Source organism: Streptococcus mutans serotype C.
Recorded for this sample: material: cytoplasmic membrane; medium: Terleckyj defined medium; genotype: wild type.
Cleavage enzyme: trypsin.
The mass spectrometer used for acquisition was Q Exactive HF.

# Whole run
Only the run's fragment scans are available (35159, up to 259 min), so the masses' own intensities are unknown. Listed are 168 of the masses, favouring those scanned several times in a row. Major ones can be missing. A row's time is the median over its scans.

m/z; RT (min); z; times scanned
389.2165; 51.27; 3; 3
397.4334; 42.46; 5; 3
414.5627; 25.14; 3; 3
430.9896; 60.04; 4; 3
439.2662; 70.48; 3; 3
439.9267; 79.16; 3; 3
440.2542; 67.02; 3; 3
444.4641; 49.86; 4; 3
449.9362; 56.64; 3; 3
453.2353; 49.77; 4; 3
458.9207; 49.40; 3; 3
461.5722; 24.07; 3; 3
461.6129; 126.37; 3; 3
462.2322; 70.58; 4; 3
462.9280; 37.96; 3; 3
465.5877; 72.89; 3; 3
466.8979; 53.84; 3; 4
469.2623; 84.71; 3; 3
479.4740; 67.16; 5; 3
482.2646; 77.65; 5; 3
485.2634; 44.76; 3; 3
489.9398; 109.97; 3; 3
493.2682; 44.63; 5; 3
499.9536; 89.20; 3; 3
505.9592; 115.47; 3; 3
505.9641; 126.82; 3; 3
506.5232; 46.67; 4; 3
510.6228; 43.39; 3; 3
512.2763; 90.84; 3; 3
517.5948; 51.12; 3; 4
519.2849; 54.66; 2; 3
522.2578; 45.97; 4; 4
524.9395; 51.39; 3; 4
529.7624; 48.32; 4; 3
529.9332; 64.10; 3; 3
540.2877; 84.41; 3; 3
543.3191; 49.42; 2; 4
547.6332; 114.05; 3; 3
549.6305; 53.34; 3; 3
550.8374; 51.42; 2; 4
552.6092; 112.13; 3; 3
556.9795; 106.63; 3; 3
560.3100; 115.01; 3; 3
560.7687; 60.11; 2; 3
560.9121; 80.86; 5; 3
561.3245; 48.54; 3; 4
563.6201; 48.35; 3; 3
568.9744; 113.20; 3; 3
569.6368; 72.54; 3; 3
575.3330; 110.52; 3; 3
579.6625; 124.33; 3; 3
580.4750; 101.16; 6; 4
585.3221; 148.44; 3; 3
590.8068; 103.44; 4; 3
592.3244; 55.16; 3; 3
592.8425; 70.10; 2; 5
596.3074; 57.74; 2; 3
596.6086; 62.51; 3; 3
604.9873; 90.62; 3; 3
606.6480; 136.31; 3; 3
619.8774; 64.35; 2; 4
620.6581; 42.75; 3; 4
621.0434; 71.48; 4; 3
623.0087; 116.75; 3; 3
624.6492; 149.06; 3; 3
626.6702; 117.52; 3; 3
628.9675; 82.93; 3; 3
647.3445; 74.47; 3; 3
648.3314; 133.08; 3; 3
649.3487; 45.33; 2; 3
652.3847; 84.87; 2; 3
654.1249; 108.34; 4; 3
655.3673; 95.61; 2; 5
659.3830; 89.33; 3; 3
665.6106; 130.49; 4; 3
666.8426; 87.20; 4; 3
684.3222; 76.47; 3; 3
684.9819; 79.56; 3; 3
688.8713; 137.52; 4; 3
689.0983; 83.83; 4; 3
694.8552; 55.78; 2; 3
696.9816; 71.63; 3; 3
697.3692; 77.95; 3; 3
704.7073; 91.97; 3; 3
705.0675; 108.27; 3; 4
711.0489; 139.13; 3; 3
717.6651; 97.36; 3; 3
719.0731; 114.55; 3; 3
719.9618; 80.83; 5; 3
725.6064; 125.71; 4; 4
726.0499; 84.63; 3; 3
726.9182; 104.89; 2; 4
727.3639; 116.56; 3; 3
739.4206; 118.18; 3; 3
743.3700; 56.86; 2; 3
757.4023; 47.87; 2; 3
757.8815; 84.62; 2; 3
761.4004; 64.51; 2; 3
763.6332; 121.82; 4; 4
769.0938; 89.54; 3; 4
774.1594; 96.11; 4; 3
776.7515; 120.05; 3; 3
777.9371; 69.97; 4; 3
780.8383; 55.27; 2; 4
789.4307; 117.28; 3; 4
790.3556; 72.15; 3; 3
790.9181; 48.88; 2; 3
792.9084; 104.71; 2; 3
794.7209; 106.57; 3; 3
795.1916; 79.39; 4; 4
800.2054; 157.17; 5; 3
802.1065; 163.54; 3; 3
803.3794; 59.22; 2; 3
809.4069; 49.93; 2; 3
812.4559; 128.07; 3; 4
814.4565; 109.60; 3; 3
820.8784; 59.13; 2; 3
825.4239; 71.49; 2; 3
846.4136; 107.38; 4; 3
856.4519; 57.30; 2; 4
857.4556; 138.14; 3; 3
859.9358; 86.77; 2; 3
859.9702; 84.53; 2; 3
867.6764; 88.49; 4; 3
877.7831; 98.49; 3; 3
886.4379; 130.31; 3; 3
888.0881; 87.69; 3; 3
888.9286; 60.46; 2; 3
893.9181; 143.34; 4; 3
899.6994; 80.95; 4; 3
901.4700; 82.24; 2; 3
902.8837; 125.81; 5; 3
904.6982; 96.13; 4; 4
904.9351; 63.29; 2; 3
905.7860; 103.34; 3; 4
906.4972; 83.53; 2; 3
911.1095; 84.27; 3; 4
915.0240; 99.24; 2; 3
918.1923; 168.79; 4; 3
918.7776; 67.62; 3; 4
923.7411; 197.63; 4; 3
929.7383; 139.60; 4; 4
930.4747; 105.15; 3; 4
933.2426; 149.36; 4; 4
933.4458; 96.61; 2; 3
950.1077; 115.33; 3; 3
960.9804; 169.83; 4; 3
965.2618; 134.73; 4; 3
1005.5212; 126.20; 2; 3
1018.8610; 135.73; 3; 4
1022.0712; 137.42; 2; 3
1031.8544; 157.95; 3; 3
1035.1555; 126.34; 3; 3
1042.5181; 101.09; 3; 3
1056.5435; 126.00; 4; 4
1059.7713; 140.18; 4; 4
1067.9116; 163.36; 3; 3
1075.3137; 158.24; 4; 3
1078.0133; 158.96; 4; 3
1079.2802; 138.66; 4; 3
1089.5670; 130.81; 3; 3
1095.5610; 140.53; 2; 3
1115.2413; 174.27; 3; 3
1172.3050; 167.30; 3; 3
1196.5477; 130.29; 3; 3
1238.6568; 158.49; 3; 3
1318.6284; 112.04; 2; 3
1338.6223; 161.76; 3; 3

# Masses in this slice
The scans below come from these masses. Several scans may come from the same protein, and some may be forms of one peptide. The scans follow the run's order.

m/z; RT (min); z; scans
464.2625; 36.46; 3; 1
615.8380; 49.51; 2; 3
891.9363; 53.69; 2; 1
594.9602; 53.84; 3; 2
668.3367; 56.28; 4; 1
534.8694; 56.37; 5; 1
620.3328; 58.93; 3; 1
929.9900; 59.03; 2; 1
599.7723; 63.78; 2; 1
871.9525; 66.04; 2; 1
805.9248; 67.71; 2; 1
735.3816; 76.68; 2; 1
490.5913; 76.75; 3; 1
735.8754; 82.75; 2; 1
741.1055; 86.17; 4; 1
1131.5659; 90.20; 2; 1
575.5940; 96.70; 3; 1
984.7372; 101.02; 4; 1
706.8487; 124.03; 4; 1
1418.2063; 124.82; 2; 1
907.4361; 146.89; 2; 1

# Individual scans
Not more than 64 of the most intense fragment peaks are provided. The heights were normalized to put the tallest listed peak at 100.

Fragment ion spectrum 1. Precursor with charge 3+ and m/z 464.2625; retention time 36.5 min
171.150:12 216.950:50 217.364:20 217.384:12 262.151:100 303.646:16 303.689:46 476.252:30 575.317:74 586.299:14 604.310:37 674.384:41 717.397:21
Fragment matches: [(262.151, "y2+"), (476.252, "y4+"), (575.317, "y5+"), (586.299, "b6-H2O+"), (604.310, "b6+"), (674.384, "y6+"), (717.397, "b7+")]
Proposed peptide: M[+15.9949]KAAVSIVVVDSR, 90%
From: Large ribosomal subunit protein uL10 (rplJ, Q8DUH2)

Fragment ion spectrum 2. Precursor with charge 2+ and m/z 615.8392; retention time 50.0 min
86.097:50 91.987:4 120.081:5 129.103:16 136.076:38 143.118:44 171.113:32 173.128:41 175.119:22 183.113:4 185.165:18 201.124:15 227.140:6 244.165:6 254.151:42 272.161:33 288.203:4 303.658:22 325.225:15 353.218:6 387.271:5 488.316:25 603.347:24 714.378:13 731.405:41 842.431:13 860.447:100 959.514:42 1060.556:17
Fragment matches: [(86.097, "immonium L/I"), (143.118, "a2+"), (171.113, "b2+"), (173.128, "TV-CO internal"), (175.119, "y1+"), (183.113, "TV-H2O internal"), (201.124, "TV internal"), (244.165, "a3+"), (254.151, "b3-H2O+"), (272.161, "b3+"), (288.203, "y2+"), (353.218, "b4-H2O+"), (387.271, "y3+"), (488.316, "y4+"), (603.347, "y5+"), (714.378, "y6-NH3+"), (731.405, "y6+"), (842.431, "y7-H2O+"), (860.447, "y7+"), (959.514, "y8+"), (1060.556, "y9+")]
Proposed peptide: GLTVEQDTVLR, 99%
From: Large ribosomal subunit protein uL10 (rplJ, Q8DUH2)

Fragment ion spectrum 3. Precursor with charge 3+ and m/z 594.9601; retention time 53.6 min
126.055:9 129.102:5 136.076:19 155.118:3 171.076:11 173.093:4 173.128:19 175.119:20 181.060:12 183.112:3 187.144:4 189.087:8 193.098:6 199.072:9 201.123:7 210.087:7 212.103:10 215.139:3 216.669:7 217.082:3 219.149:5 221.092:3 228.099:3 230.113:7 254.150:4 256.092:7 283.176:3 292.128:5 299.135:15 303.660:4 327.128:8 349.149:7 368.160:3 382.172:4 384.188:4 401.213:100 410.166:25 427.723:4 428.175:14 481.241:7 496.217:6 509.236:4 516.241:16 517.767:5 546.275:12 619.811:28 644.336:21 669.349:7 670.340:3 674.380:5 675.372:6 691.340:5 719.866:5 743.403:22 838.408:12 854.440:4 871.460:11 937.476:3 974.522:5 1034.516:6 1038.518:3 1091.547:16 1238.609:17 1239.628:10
Fragment matches: [(136.076, "immonium Y"), (173.093, "AT internal"), (173.128, "TV-CO internal"), (175.119, "y1+"), (183.112, "TV-H2O internal"), (189.087, "a2+"), (193.098, "GY-CO internal"), (199.072, "b2-H2O+"), (201.123, "TV internal"), (212.103, "GAT-H2O internal"), (217.082, "b2+"), (221.092, "GY internal"), (230.113, "GAT internal"), (256.092, "b3-H2O+"), (292.128, "YQ internal"), (327.128, "b4-H2O+"), (349.149, "GYQ internal"), (368.160, "FGY internal"), (384.188, "y3-NH3+"), (401.213, "y3+"), (427.723, "y7-NH3++"), (428.175, "b5-H2O+"), (496.217, "FGYQ internal"), (516.241, "y4+"), (517.767, "y8++"), (546.275, "y9++"), (619.811, "y10++"), (644.336, "y5+"), (669.349, "y11++"), (719.866, "y12++"), (743.403, "y6+"), (854.440, "y7-NH3+"), (871.460, "y7+"), (1034.516, "y8+"), (1091.547, "y9+"), (1238.609, "y10+")]
Proposed peptide: ESGATVFGYQVKDPER, 99%
From: Glucose-1-phosphate thymidylyltransferase (rmlA, P95778)

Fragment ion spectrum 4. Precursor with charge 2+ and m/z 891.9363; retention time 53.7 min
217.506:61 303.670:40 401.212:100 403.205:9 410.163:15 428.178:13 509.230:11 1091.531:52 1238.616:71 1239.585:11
The same neutral mass as scan 3, at another charge and at about the same time. The peaks in common include that scan's y3+, y9+ and y10+.
Fragment matches: [(401.212, "y3+"), (428.178, "b5-H2O+"), (1091.531, "y9+"), (1238.616, "y10+")]
Proposed peptide: ESGATVFGYQVKDPER, 60% / anything else, 40%
From: Glucose-1-phosphate thymidylyltransferase (rmlA, P95778), if the peptide is right

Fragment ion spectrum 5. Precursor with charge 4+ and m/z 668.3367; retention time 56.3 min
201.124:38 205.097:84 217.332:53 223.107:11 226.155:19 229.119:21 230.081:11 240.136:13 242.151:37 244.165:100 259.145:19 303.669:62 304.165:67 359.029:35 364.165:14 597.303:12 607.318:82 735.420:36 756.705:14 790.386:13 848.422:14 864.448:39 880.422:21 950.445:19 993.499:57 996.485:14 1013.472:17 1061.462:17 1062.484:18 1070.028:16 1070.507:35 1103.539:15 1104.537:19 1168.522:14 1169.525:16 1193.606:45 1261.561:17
Fragment matches: [(201.124, "IS internal"), (205.097, "b2+"), (226.155, "y2-H2O+"), (229.119, "VE internal"), (244.165, "y2+"), (304.165, "b3+"), (597.303, "y10++"), (607.318, "y5+"), (735.420, "y6+"), (756.705, "y19+++"), (864.448, "y7+"), (993.499, "y8+"), (996.485, "y17++"), (1070.028, "y18++"), (1193.606, "y10+")]
Proposed peptide: FGVVEFDNDRNAISIEEKPEHPK, 99%
From: Glucose-1-phosphate thymidylyltransferase (rmlA, P95778)

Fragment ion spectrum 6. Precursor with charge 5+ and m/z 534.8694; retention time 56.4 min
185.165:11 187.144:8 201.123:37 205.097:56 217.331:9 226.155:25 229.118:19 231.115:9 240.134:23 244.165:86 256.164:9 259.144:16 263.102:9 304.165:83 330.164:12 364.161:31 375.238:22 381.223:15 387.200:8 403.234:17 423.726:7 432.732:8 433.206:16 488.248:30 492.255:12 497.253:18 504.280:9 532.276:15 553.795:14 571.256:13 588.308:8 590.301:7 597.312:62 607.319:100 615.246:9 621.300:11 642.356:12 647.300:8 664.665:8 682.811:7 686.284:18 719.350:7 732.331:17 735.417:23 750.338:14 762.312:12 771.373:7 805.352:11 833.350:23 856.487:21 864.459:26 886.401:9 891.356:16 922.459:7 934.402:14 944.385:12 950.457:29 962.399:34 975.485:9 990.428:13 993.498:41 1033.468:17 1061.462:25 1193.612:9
Same neutral mass as scan 5, at another charge and at about the same time. Recurring here: scan 5's b3+, y2+, y5+, y6+, y7+, y8+, y10+ and y10++.
Fragment matches: [(201.123, "IS internal"), (205.097, "b2+"), (226.155, "y2-H2O+"), (229.118, "VE internal"), (244.165, "y2+"), (256.164, "GVV internal"), (263.102, "FD internal"), (304.165, "b3+"), (330.164, "SIE internal"), (364.161, "PEH internal"), (375.238, "a4+"), (381.223, "y3+"), (403.234, "b4+"), (423.726, "y7-H2O++"), (432.732, "y7++"), (488.248, "y8-H2O++"), (492.255, "y4-H2O+"), (497.253, "y8++"), (504.280, "a5+"), (532.276, "b5+"), (553.795, "y9++"), (588.308, "y15+++"), (597.312, "y10++"), (607.319, "y5+"), (647.300, "b11++"), (664.665, "y17+++"), (682.811, "b12++"), (735.417, "y6+"), (864.459, "y7+"), (975.485, "y8-H2O+"), (993.498, "y8+"), (1193.612, "y10+")]
Proposed peptide: FGVVEFDNDRNAISIEEKPEHPK, 99%
From: Glucose-1-phosphate thymidylyltransferase (rmlA, P95778)

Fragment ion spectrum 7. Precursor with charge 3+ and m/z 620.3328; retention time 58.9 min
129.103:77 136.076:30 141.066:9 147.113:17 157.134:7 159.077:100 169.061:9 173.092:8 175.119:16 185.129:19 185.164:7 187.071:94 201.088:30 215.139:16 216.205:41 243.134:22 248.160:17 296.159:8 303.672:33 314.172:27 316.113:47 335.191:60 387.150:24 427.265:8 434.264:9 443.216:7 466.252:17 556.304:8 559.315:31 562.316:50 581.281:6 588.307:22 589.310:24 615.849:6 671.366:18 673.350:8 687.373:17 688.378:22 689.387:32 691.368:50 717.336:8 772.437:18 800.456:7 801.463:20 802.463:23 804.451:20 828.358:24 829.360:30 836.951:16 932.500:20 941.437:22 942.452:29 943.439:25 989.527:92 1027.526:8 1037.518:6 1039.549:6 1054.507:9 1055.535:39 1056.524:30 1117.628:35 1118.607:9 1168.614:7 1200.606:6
Fragment matches: [(129.103, "y1-H2O+"), (147.113, "y1+"), (157.134, "AL-CO internal"), (159.077, "a2+"), (169.061, "b2-H2O+"), (173.092, "AE-CO internal"), (185.129, "AL internal"), (187.071, "b2+"), (201.088, "AE internal"), (215.139, "LE-CO internal"), (243.134, "LE internal"), (248.160, "y2+"), (296.159, "EAL-H2O internal"), (314.172, "EAL internal"), (316.113, "b3+"), (335.191, "y3+"), (387.150, "b4+"), (434.264, "y4+"), (443.216, "EALE internal"), (559.315, "y12++"), (562.316, "y6+"), (615.849, "y13++"), (671.366, "y14-H2O++"), (673.350, "y7-H2O+"), (691.368, "y7+"), (772.437, "y16++"), (804.451, "y8+"), (836.951, "y17++"), (932.500, "y10+"), (989.527, "y11+"), (1037.518, "b11-H2O+"), (1055.535, "b11+"), (1117.628, "y12+"), (1168.614, "b12+")]
Proposed peptide: DAEALEIKGGAIEGAVSTK, 99%
From: Large ribosomal subunit protein uL10 (rplJ, Q8DUH2)

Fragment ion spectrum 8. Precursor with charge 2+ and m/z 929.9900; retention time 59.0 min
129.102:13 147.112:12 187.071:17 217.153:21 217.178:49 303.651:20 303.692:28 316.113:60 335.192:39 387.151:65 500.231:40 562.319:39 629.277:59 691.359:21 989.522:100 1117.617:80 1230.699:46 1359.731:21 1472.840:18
Same neutral mass as scan 7, in a different charge state and at about the same time. Recurring here: that scan's b3+, b4+, y1+, y3+, y6+, y7+, y11+ and y12+.
Fragment matches: [(129.102, "y1-H2O+"), (147.112, "y1+"), (187.071, "b2+"), (316.113, "b3+"), (335.192, "y3+"), (387.151, "b4+"), (500.231, "b5+"), (562.319, "y6+"), (629.277, "b6+"), (691.359, "y7+"), (989.522, "y11+"), (1117.617, "y12+"), (1230.699, "y13+"), (1359.731, "y14+"), (1472.840, "y15+")]
Proposed peptide: DAEALEIKGGAIEGAVSTK, 99%
From: Large ribosomal subunit protein uL10 (rplJ, Q8DUH2)

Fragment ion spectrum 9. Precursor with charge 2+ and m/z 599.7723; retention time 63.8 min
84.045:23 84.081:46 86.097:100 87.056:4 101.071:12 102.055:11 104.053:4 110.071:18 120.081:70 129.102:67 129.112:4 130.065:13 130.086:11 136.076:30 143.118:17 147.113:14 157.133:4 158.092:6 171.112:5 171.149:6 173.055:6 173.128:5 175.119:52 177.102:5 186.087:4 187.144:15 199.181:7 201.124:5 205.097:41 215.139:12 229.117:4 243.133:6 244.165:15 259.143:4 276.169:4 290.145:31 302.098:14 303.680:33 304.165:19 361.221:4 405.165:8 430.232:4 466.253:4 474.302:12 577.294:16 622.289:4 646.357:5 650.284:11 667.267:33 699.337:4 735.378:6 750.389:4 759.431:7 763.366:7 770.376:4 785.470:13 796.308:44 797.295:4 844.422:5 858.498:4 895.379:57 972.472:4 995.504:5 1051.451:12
Fragment matches: [(84.045, "immonium E-H2O"), (102.055, "immonium E"), (120.081, "immonium F"), (129.112, "immonium R"), (158.092, "y1-NH3+"), (175.119, "y1+"), (177.102, "a2+"), (205.097, "b2+"), (276.169, "a3+"), (290.145, "y2+"), (304.165, "b3+"), (667.267, "y5+"), (796.308, "y6+"), (895.379, "y7+")]
Proposed peptide: FGVVEFDN[+0.9840]DR, 99%
From: Glucose-1-phosphate thymidylyltransferase (rmlA, P95778)

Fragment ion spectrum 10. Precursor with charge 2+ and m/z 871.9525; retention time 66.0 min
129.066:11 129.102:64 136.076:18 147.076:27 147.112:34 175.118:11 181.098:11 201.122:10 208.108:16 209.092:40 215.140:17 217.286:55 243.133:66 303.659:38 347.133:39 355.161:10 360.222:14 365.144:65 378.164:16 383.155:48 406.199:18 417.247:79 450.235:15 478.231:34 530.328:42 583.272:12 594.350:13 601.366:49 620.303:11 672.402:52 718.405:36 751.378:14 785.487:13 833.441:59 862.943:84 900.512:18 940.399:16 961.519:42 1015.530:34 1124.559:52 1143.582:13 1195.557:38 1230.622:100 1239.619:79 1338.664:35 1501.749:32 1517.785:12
Fragment matches: [(129.102, "y1-H2O+"), (147.112, "y1+"), (201.122, "SL internal"), (208.108, "b2-H2O+"), (209.092, "b2-NH3+"), (360.222, "y3+"), (383.155, "b4-NH3+"), (417.247, "y4+"), (530.328, "y5+"), (583.272, "b6-NH3+"), (601.366, "y6+"), (672.402, "y7+"), (785.487, "y8+"), (862.943, "parent-H2O++"), (900.512, "y9+"), (940.399, "b9-H2O+"), (1015.530, "y10+"), (1143.582, "y11+"), (1195.557, "b12-H2O+"), (1230.622, "y12+"), (1517.785, "y15+")]
Proposed peptide: QPSSLSQDDIAALGNVK, 99%
From: Glucosyltransferase-SI (gtfC, P13470)

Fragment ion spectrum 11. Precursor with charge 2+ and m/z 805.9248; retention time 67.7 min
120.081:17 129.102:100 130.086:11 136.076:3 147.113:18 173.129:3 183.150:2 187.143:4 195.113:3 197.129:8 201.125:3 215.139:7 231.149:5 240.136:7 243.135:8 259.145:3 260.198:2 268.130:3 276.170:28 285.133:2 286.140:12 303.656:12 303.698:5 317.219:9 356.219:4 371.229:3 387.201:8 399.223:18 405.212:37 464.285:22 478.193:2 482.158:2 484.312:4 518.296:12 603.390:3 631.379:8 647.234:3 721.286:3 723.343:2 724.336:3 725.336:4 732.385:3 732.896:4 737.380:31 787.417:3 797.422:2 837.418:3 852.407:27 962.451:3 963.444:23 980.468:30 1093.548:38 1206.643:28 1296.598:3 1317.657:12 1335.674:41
Fragment matches: [(120.081, "immonium F"), (129.102, "y1-H2O+"), (130.086, "y1-NH3+"), (147.113, "y1+"), (215.139, "EL-CO internal"), (243.135, "EL internal"), (259.145, "b2-NH3+"), (260.198, "y2+"), (276.170, "b2+"), (317.219, "y3+"), (356.219, "ELL internal"), (371.229, "KEL internal"), (387.201, "b3-H2O+"), (405.212, "b3+"), (464.285, "y4+"), (484.312, "KELL internal"), (518.296, "b4+"), (631.379, "b5+"), (732.385, "y13++"), (737.380, "y7+"), (852.407, "y8+"), (962.451, "y9-H2O+"), (963.444, "y9-NH3+"), (980.468, "y9+"), (1093.548, "y10+"), (1206.643, "y11+"), (1317.657, "y12-H2O+"), (1335.674, "y12+")]
Proposed peptide: FKELLQDGSEFGIK, 99%
From: Glucose-1-phosphate thymidylyltransferase (rmlA, P95778)

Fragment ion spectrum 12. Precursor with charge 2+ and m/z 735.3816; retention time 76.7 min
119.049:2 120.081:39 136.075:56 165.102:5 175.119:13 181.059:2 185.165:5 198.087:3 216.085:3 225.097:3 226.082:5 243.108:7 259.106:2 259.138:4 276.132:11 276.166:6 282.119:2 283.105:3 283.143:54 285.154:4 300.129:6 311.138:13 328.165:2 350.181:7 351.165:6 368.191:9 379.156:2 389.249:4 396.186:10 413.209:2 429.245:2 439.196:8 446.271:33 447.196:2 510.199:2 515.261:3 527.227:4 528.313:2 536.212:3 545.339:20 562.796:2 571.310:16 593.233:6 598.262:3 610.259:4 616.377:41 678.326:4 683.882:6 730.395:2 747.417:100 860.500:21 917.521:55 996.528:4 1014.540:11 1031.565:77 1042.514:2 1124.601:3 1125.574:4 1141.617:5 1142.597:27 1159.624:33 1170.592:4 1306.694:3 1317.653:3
Fragment matches: [(120.081, "immonium F"), (136.075, "immonium Y"), (175.119, "y1+"), (243.108, "QN internal"), (259.138, "y2-NH3+"), (276.132, "FQ internal"), (276.166, "y2+"), (283.143, "a2+"), (285.154, "NGI internal"), (300.129, "QNG internal"), (311.138, "b2+"), (389.249, "y3+"), (429.245, "y4-NH3+"), (439.196, "b3+"), (446.271, "y4+"), (447.196, "FQNG internal"), (528.313, "y5-NH3+"), (536.212, "b4-NH3+"), (545.339, "y5+"), (571.310, "y11-H2O++"), (593.233, "b5-NH3+"), (610.259, "b5+"), (616.377, "y6+"), (730.395, "y7-NH3+"), (747.417, "y7+"), (860.500, "y8+"), (917.521, "y9+"), (1014.540, "y10-NH3+"), (1031.565, "y10+"), (1141.617, "y11-H2O+"), (1142.597, "y11-NH3+"), (1159.624, "y11+"), (1306.694, "y12+")]
Proposed peptide: YFQNGIMAVGLTR, 99%
From: Glucosyltransferase-SI (gtfC, P13470)

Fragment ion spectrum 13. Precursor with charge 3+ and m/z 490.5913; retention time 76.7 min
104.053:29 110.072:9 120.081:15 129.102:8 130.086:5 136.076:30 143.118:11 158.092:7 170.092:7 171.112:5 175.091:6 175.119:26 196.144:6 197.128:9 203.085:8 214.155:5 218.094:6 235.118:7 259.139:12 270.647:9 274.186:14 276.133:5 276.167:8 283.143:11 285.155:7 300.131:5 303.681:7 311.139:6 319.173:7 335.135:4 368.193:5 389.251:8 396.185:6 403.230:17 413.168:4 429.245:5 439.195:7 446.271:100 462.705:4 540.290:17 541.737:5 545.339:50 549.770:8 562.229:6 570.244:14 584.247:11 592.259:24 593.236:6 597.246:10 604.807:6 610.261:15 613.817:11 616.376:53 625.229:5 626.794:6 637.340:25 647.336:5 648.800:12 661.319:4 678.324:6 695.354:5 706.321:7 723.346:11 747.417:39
The same neutral mass as scan 12, at another charge and at about the same time. Shared peaks include scan 12's b5+, y1+, y2+, y3+, y4+, y5+, y6+ and y7+.
Fragment matches: [(104.053, "immonium M"), (120.081, "immonium F"), (136.076, "immonium Y"), (143.118, "GI-CO internal"), (158.092, "y1-NH3+"), (171.112, "GI internal"), (175.091, "MA-CO internal"), (175.119, "y1+"), (203.085, "MA internal"), (259.139, "y2-NH3+"), (276.133, "FQ internal"), (276.167, "y2+"), (283.143, "a2+"), (285.155, "NGI internal"), (300.131, "QNG internal"), (311.139, "b2+"), (389.251, "y3+"), (429.245, "y4-NH3+"), (439.195, "b3+"), (446.271, "y4+"), (545.339, "y5+"), (593.236, "b5-NH3+"), (610.261, "b5+"), (616.376, "y6+"), (695.354, "a6+"), (706.321, "b6-NH3+"), (723.346, "b6+"), (747.417, "y7+")]
Proposed peptide: YFQNGIMAVGLTR, 99%
From: Glucosyltransferase-SI (gtfC, P13470)

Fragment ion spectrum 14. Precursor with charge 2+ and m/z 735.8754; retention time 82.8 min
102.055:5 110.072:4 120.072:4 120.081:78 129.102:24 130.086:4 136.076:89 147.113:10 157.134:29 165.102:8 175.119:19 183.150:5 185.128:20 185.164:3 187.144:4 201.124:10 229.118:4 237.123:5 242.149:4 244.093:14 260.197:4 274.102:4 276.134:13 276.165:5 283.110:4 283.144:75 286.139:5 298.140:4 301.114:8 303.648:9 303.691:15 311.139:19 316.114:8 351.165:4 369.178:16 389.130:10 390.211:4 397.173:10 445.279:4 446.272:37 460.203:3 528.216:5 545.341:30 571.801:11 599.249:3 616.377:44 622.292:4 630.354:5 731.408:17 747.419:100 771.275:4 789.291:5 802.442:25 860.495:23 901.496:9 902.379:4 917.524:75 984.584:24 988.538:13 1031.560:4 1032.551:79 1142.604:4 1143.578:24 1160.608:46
Against scan 13, this peptide measures about 0.98 Da heavier. The peaks in common include that scan's b2+, y1+, y2+, y4+, y5+, y6+ and y7+.
Fragment matches: [(120.081, "immonium F"), (136.076, "immonium Y"), (175.119, "y1+"), (244.093, "QN[+0.9840] internal"), (276.134, "FQ internal"), (276.165, "y2+"), (283.144, "a2+"), (286.139, "N[+0.9840]GI internal"), (301.114, "QN[+0.9840]G internal"), (311.139, "b2+"), (446.272, "y4+"), (545.341, "y5+"), (571.801, "y11-H2O++"), (616.377, "y6+"), (747.419, "y7+"), (860.495, "y8+"), (917.524, "y9+"), (1032.551, "y10+"), (1142.604, "y11-H2O+"), (1143.578, "y11-NH3+"), (1160.608, "y11+")]
Proposed peptide: YFQN[+0.9840]GIMAVGLTR, 99%
From: Glucosyltransferase-SI (gtfC, P13470)

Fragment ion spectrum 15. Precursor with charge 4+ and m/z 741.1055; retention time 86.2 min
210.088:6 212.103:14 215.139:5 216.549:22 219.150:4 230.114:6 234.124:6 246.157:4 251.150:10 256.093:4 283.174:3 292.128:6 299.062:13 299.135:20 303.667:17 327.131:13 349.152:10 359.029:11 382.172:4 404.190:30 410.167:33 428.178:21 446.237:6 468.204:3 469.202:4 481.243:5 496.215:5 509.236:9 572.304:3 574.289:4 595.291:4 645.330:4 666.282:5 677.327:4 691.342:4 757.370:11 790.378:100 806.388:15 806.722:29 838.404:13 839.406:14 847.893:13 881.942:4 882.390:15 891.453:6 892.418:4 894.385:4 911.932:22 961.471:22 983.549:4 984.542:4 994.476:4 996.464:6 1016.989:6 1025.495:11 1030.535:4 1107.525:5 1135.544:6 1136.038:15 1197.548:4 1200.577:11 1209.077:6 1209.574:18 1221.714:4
Fragment matches: [(212.103, "GAT-H2O internal"), (230.114, "GAT internal"), (256.093, "b3-H2O+"), (292.128, "YQ internal"), (327.131, "b4-H2O+"), (349.152, "GYQ internal"), (404.190, "y3+"), (428.178, "b5-H2O+"), (496.215, "FGYQ internal"), (666.282, "y5+"), (677.327, "y11++"), (757.370, "y19+++"), (790.378, "y13++"), (806.388, "y20+++"), (806.722, "y20+++ isotope"), (839.406, "y21+++"), (847.893, "y14++"), (894.385, "y7+"), (911.932, "y15++"), (961.471, "y16++"), (1016.989, "y17-NH3++"), (1025.495, "y17++"), (1135.544, "y19++"), (1136.038, "y19++ isotope"), (1197.548, "y10+"), (1200.577, "y20-NH3++"), (1209.077, "y20++")]
Proposed peptide: ESGATVFGYQVKDPERFGVVEFDNDR, 99%
From: Glucose-1-phosphate thymidylyltransferase (rmlA, P95778)

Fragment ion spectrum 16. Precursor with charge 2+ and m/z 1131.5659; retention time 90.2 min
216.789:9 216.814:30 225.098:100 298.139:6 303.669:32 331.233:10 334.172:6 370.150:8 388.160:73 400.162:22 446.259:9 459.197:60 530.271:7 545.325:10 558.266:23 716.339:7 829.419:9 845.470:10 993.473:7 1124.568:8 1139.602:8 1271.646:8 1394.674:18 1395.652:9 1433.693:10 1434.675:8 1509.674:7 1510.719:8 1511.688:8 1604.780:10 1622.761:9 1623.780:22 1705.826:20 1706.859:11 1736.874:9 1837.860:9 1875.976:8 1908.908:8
Fragment matches: [(225.098, "b2+"), (331.233, "y3+"), (370.150, "b3-H2O+"), (388.160, "b3+"), (446.259, "y4+"), (459.197, "b4+"), (530.271, "a5+"), (545.325, "y5+"), (558.266, "b5+"), (716.339, "b7+"), (829.419, "b8+"), (845.470, "y8+"), (1433.693, "y12+")]
Proposed peptide: SHYAVTGLYFYDNSVVDIAK, 90%
From: Glucose-1-phosphate thymidylyltransferase (rmlA, P95778)

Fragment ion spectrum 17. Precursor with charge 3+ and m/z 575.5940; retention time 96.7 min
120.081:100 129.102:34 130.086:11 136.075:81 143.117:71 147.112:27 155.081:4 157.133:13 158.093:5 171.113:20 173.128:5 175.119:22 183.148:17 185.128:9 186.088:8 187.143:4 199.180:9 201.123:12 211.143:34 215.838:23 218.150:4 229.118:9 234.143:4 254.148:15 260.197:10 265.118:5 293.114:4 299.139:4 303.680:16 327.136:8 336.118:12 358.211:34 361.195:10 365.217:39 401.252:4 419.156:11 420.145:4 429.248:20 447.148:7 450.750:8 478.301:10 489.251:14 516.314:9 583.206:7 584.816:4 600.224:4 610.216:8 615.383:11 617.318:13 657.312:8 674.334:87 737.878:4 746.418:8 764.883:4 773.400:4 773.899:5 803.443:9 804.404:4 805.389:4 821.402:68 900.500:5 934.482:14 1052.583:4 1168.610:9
Fragment matches: [(120.081, "immonium F"), (136.075, "immonium Y"), (158.093, "y1-NH3+"), (175.119, "y1+"), (186.088, "GQ internal"), (265.118, "a2+"), (293.114, "b2+"), (299.139, "YY-CO internal"), (327.136, "YY internal"), (336.118, "N[+0.9840]GY internal"), (361.195, "y2+"), (447.148, "b4-H2O+"), (489.251, "y3+"), (610.216, "b5-H2O+"), (617.318, "y4+"), (657.312, "y5-NH3+"), (674.334, "y5+"), (821.402, "y6+"), (934.482, "y7+")]
Proposed peptide: YEN[+0.9840]GYYLFGQQWR, 90%
From: Glucosyltransferase-SI (gtfC, P13470)

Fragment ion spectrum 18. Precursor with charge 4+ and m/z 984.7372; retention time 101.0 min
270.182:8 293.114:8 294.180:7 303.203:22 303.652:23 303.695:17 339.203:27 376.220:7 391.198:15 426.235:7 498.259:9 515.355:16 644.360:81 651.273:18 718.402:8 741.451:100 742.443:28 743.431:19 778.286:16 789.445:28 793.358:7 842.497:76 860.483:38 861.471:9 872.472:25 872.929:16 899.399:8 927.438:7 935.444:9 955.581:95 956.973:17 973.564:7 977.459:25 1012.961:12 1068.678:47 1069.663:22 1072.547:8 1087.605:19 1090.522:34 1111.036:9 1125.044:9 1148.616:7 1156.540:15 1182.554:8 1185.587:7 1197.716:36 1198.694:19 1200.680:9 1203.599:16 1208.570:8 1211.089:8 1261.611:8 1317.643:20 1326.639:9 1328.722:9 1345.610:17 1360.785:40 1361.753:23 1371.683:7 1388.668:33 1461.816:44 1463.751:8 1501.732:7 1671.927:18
Fragment matches: [(376.220, "y3+"), (651.273, "b5+"), (718.402, "y6+"), (789.445, "y7+"), (860.483, "y8+"), (973.564, "y9+"), (1087.605, "y10+"), (1200.680, "y11+")]
Proposed peptide: [-17.0265]-QYVNYM[+15.9949]NAQLGIHQTYNTATSPLQLNLAAQTIQTK, 60% / anything else, 40%
From: Glucosyltransferase-SI (gtfC, P13470), if the peptide is right

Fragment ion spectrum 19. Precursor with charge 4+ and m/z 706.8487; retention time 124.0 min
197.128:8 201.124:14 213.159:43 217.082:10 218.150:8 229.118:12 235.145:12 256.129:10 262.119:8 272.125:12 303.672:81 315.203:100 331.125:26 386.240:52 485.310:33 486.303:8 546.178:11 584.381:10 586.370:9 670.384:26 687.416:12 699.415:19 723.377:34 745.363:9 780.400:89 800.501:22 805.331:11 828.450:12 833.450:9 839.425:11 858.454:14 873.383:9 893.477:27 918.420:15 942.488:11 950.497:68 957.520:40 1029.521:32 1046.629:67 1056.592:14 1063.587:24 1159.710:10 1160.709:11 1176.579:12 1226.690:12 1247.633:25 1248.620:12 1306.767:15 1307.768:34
Fragment matches: [(201.124, "y2-NH3+"), (218.150, "y2+"), (256.129, "TGP internal"), (315.203, "y3+"), (331.125, "SNE internal"), (386.240, "y4+"), (485.310, "y5+"), (584.381, "y6+"), (699.415, "y7+"), (805.331, "b8+"), (828.450, "y8+"), (918.420, "b9+"), (942.488, "y9+"), (1029.521, "y10+"), (1176.579, "y11+"), (1247.633, "y12+")]
Proposed peptide: AGLEGFDDIFTGPSAVAFSNEDVVAPAK, 90%
From: Large ribosomal subunit protein uL10 (rplJ, Q8DUH2)

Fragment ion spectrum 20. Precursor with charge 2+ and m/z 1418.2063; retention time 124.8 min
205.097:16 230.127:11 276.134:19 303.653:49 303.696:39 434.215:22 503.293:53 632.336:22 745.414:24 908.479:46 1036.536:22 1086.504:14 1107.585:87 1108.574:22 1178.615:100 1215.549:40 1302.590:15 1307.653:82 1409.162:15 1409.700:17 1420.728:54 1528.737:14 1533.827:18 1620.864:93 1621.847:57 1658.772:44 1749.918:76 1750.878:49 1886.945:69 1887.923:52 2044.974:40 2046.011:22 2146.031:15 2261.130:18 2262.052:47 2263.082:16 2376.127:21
Fragment matches: [(205.097, "b2+"), (276.134, "b3+"), (503.293, "y4+"), (632.336, "y5+"), (745.414, "y6+"), (908.479, "y7+"), (1036.536, "y8+"), (1086.504, "b10+"), (1107.585, "y9+"), (1178.615, "y10+"), (1215.549, "b11+"), (1302.590, "b12+"), (1307.653, "y11+"), (1409.700, "parent-NH3++"), (1420.728, "y12+"), (1528.737, "b14+"), (1533.827, "y13+"), (1620.864, "y14+"), (1749.918, "y15+"), (1886.945, "y16+"), (2261.130, "y20+")]
Proposed peptide: GFAWLDTGTHESLLEAAQYIETVQR, 99%
From: Glucose-1-phosphate thymidylyltransferase (rmlA, P95778)

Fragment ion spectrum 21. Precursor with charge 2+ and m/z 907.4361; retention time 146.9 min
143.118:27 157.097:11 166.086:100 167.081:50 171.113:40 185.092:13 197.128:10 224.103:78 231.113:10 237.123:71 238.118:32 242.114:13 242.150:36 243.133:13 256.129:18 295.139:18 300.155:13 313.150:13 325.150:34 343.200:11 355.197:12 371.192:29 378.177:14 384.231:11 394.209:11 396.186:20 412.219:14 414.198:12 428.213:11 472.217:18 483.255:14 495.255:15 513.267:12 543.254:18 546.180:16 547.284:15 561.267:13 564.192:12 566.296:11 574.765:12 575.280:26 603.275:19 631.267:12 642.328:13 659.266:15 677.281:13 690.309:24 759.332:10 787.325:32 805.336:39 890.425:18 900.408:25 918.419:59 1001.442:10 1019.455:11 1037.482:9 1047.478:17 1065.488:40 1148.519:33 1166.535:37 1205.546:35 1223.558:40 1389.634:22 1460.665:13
Relative to scan 19, the neutral mass is about 1010.51 Da lighter. Shared peaks include that scan's b8+ and b9+. Moved by the same mass: scan 19's y12+ to 237.123 (y2+ here).
Fragment matches: [(143.118, "GL-CO internal"), (157.097, "PS-CO internal"), (166.086, "y1+"), (167.081, "PS-H2O internal"), (171.113, "GL internal"), (185.092, "PS internal"), (224.103, "GPS-H2O internal"), (237.123, "y2+"), (238.118, "TGP-H2O internal"), (242.114, "GPS internal"), (242.150, "b3+"), (243.133, "LE internal"), (256.129, "TGP internal"), (300.155, "GLE internal"), (313.150, "GPSA internal"), (343.200, "a4+"), (355.197, "PSAV internal"), (371.192, "b4+"), (428.213, "b5+"), (547.284, "a6+"), (575.280, "b6+"), (690.309, "b7+"), (787.325, "b8-H2O+"), (805.336, "b8+"), (890.425, "a9+"), (900.408, "b9-H2O+"), (918.419, "b9+"), (1047.478, "b10-H2O+"), (1065.488, "b10+"), (1148.519, "b11-H2O+"), (1166.535, "b11+"), (1205.546, "b12-H2O+"), (1223.558, "b12+"), (1389.634, "b14-H2O+"), (1460.665, "b15-H2O+")]
Proposed peptide: AGLEGFDDIFTGPSAVAF, 99%
From: Large ribosomal subunit protein uL10 (rplJ, Q8DUH2)

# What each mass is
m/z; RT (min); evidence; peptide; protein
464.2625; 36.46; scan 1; M[+15.9949]KAAVSIVVVDSR; rplJ
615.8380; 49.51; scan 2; GLTVEQDTVLR; rplJ
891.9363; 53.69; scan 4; ESGATVFGYQVKDPER (uncertain); rmlA, if the peptide is right
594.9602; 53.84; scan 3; ESGATVFGYQVKDPER; rmlA
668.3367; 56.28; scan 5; FGVVEFDNDRNAISIEEKPEHPK; rmlA
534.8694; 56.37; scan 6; FGVVEFDNDRNAISIEEKPEHPK; rmlA
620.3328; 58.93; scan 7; DAEALEIKGGAIEGAVSTK; rplJ
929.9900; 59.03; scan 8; DAEALEIKGGAIEGAVSTK; rplJ
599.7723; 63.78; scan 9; FGVVEFDN[+0.9840]DR; rmlA
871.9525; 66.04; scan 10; QPSSLSQDDIAALGNVK; gtfC
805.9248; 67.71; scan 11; FKELLQDGSEFGIK; rmlA
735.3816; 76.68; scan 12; YFQNGIMAVGLTR; gtfC
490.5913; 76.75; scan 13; YFQNGIMAVGLTR; gtfC
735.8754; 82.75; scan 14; YFQN[+0.9840]GIMAVGLTR; gtfC
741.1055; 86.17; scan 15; ESGATVFGYQVKDPERFGVVEFDNDR; rmlA
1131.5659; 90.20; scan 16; SHYAVTGLYFYDNSVVDIAK; rmlA
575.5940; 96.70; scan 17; YEN[+0.9840]GYYLFGQQWR; gtfC
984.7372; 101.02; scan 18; [-17.0265]-QYVNYM[+15.9949]NAQLGIHQTYNTATSPLQLNLAAQTIQTK (uncertain); gtfC, if the peptide is right
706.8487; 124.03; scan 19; AGLEGFDDIFTGPSAVAFSNEDVVAPAK; rplJ
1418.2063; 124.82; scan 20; GFAWLDTGTHESLLEAAQYIETVQR; rmlA
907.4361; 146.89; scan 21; AGLEGFDDIFTGPSAVAF; rplJ

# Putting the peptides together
- Scans 1, 2, 7, 8, 19 and 21: 5 peptides of Large ribosomal subunit protein uL10 (rplJ, Q8DUH2). These scans cover residues 20-43, 68-95 and 103-121 of its 167 residues.
- Scans 3, 5, 6, 9, 11, 15, 16 and 20: 7 peptides of Glucose-1-phosphate thymidylyltransferase (rmlA, P95778). These scans cover residues 61-74, 127-185 and 218-242 of its 289 residues. Scan 4 may belong here too.
- Scans 10, 12, 13, 14 and 17: 3 peptides of Glucosyltransferase-SI (gtfC, P13470). These scans cover residues 169-185 and 1178-1203 of its 1455 residues. Scan 18 may belong here too.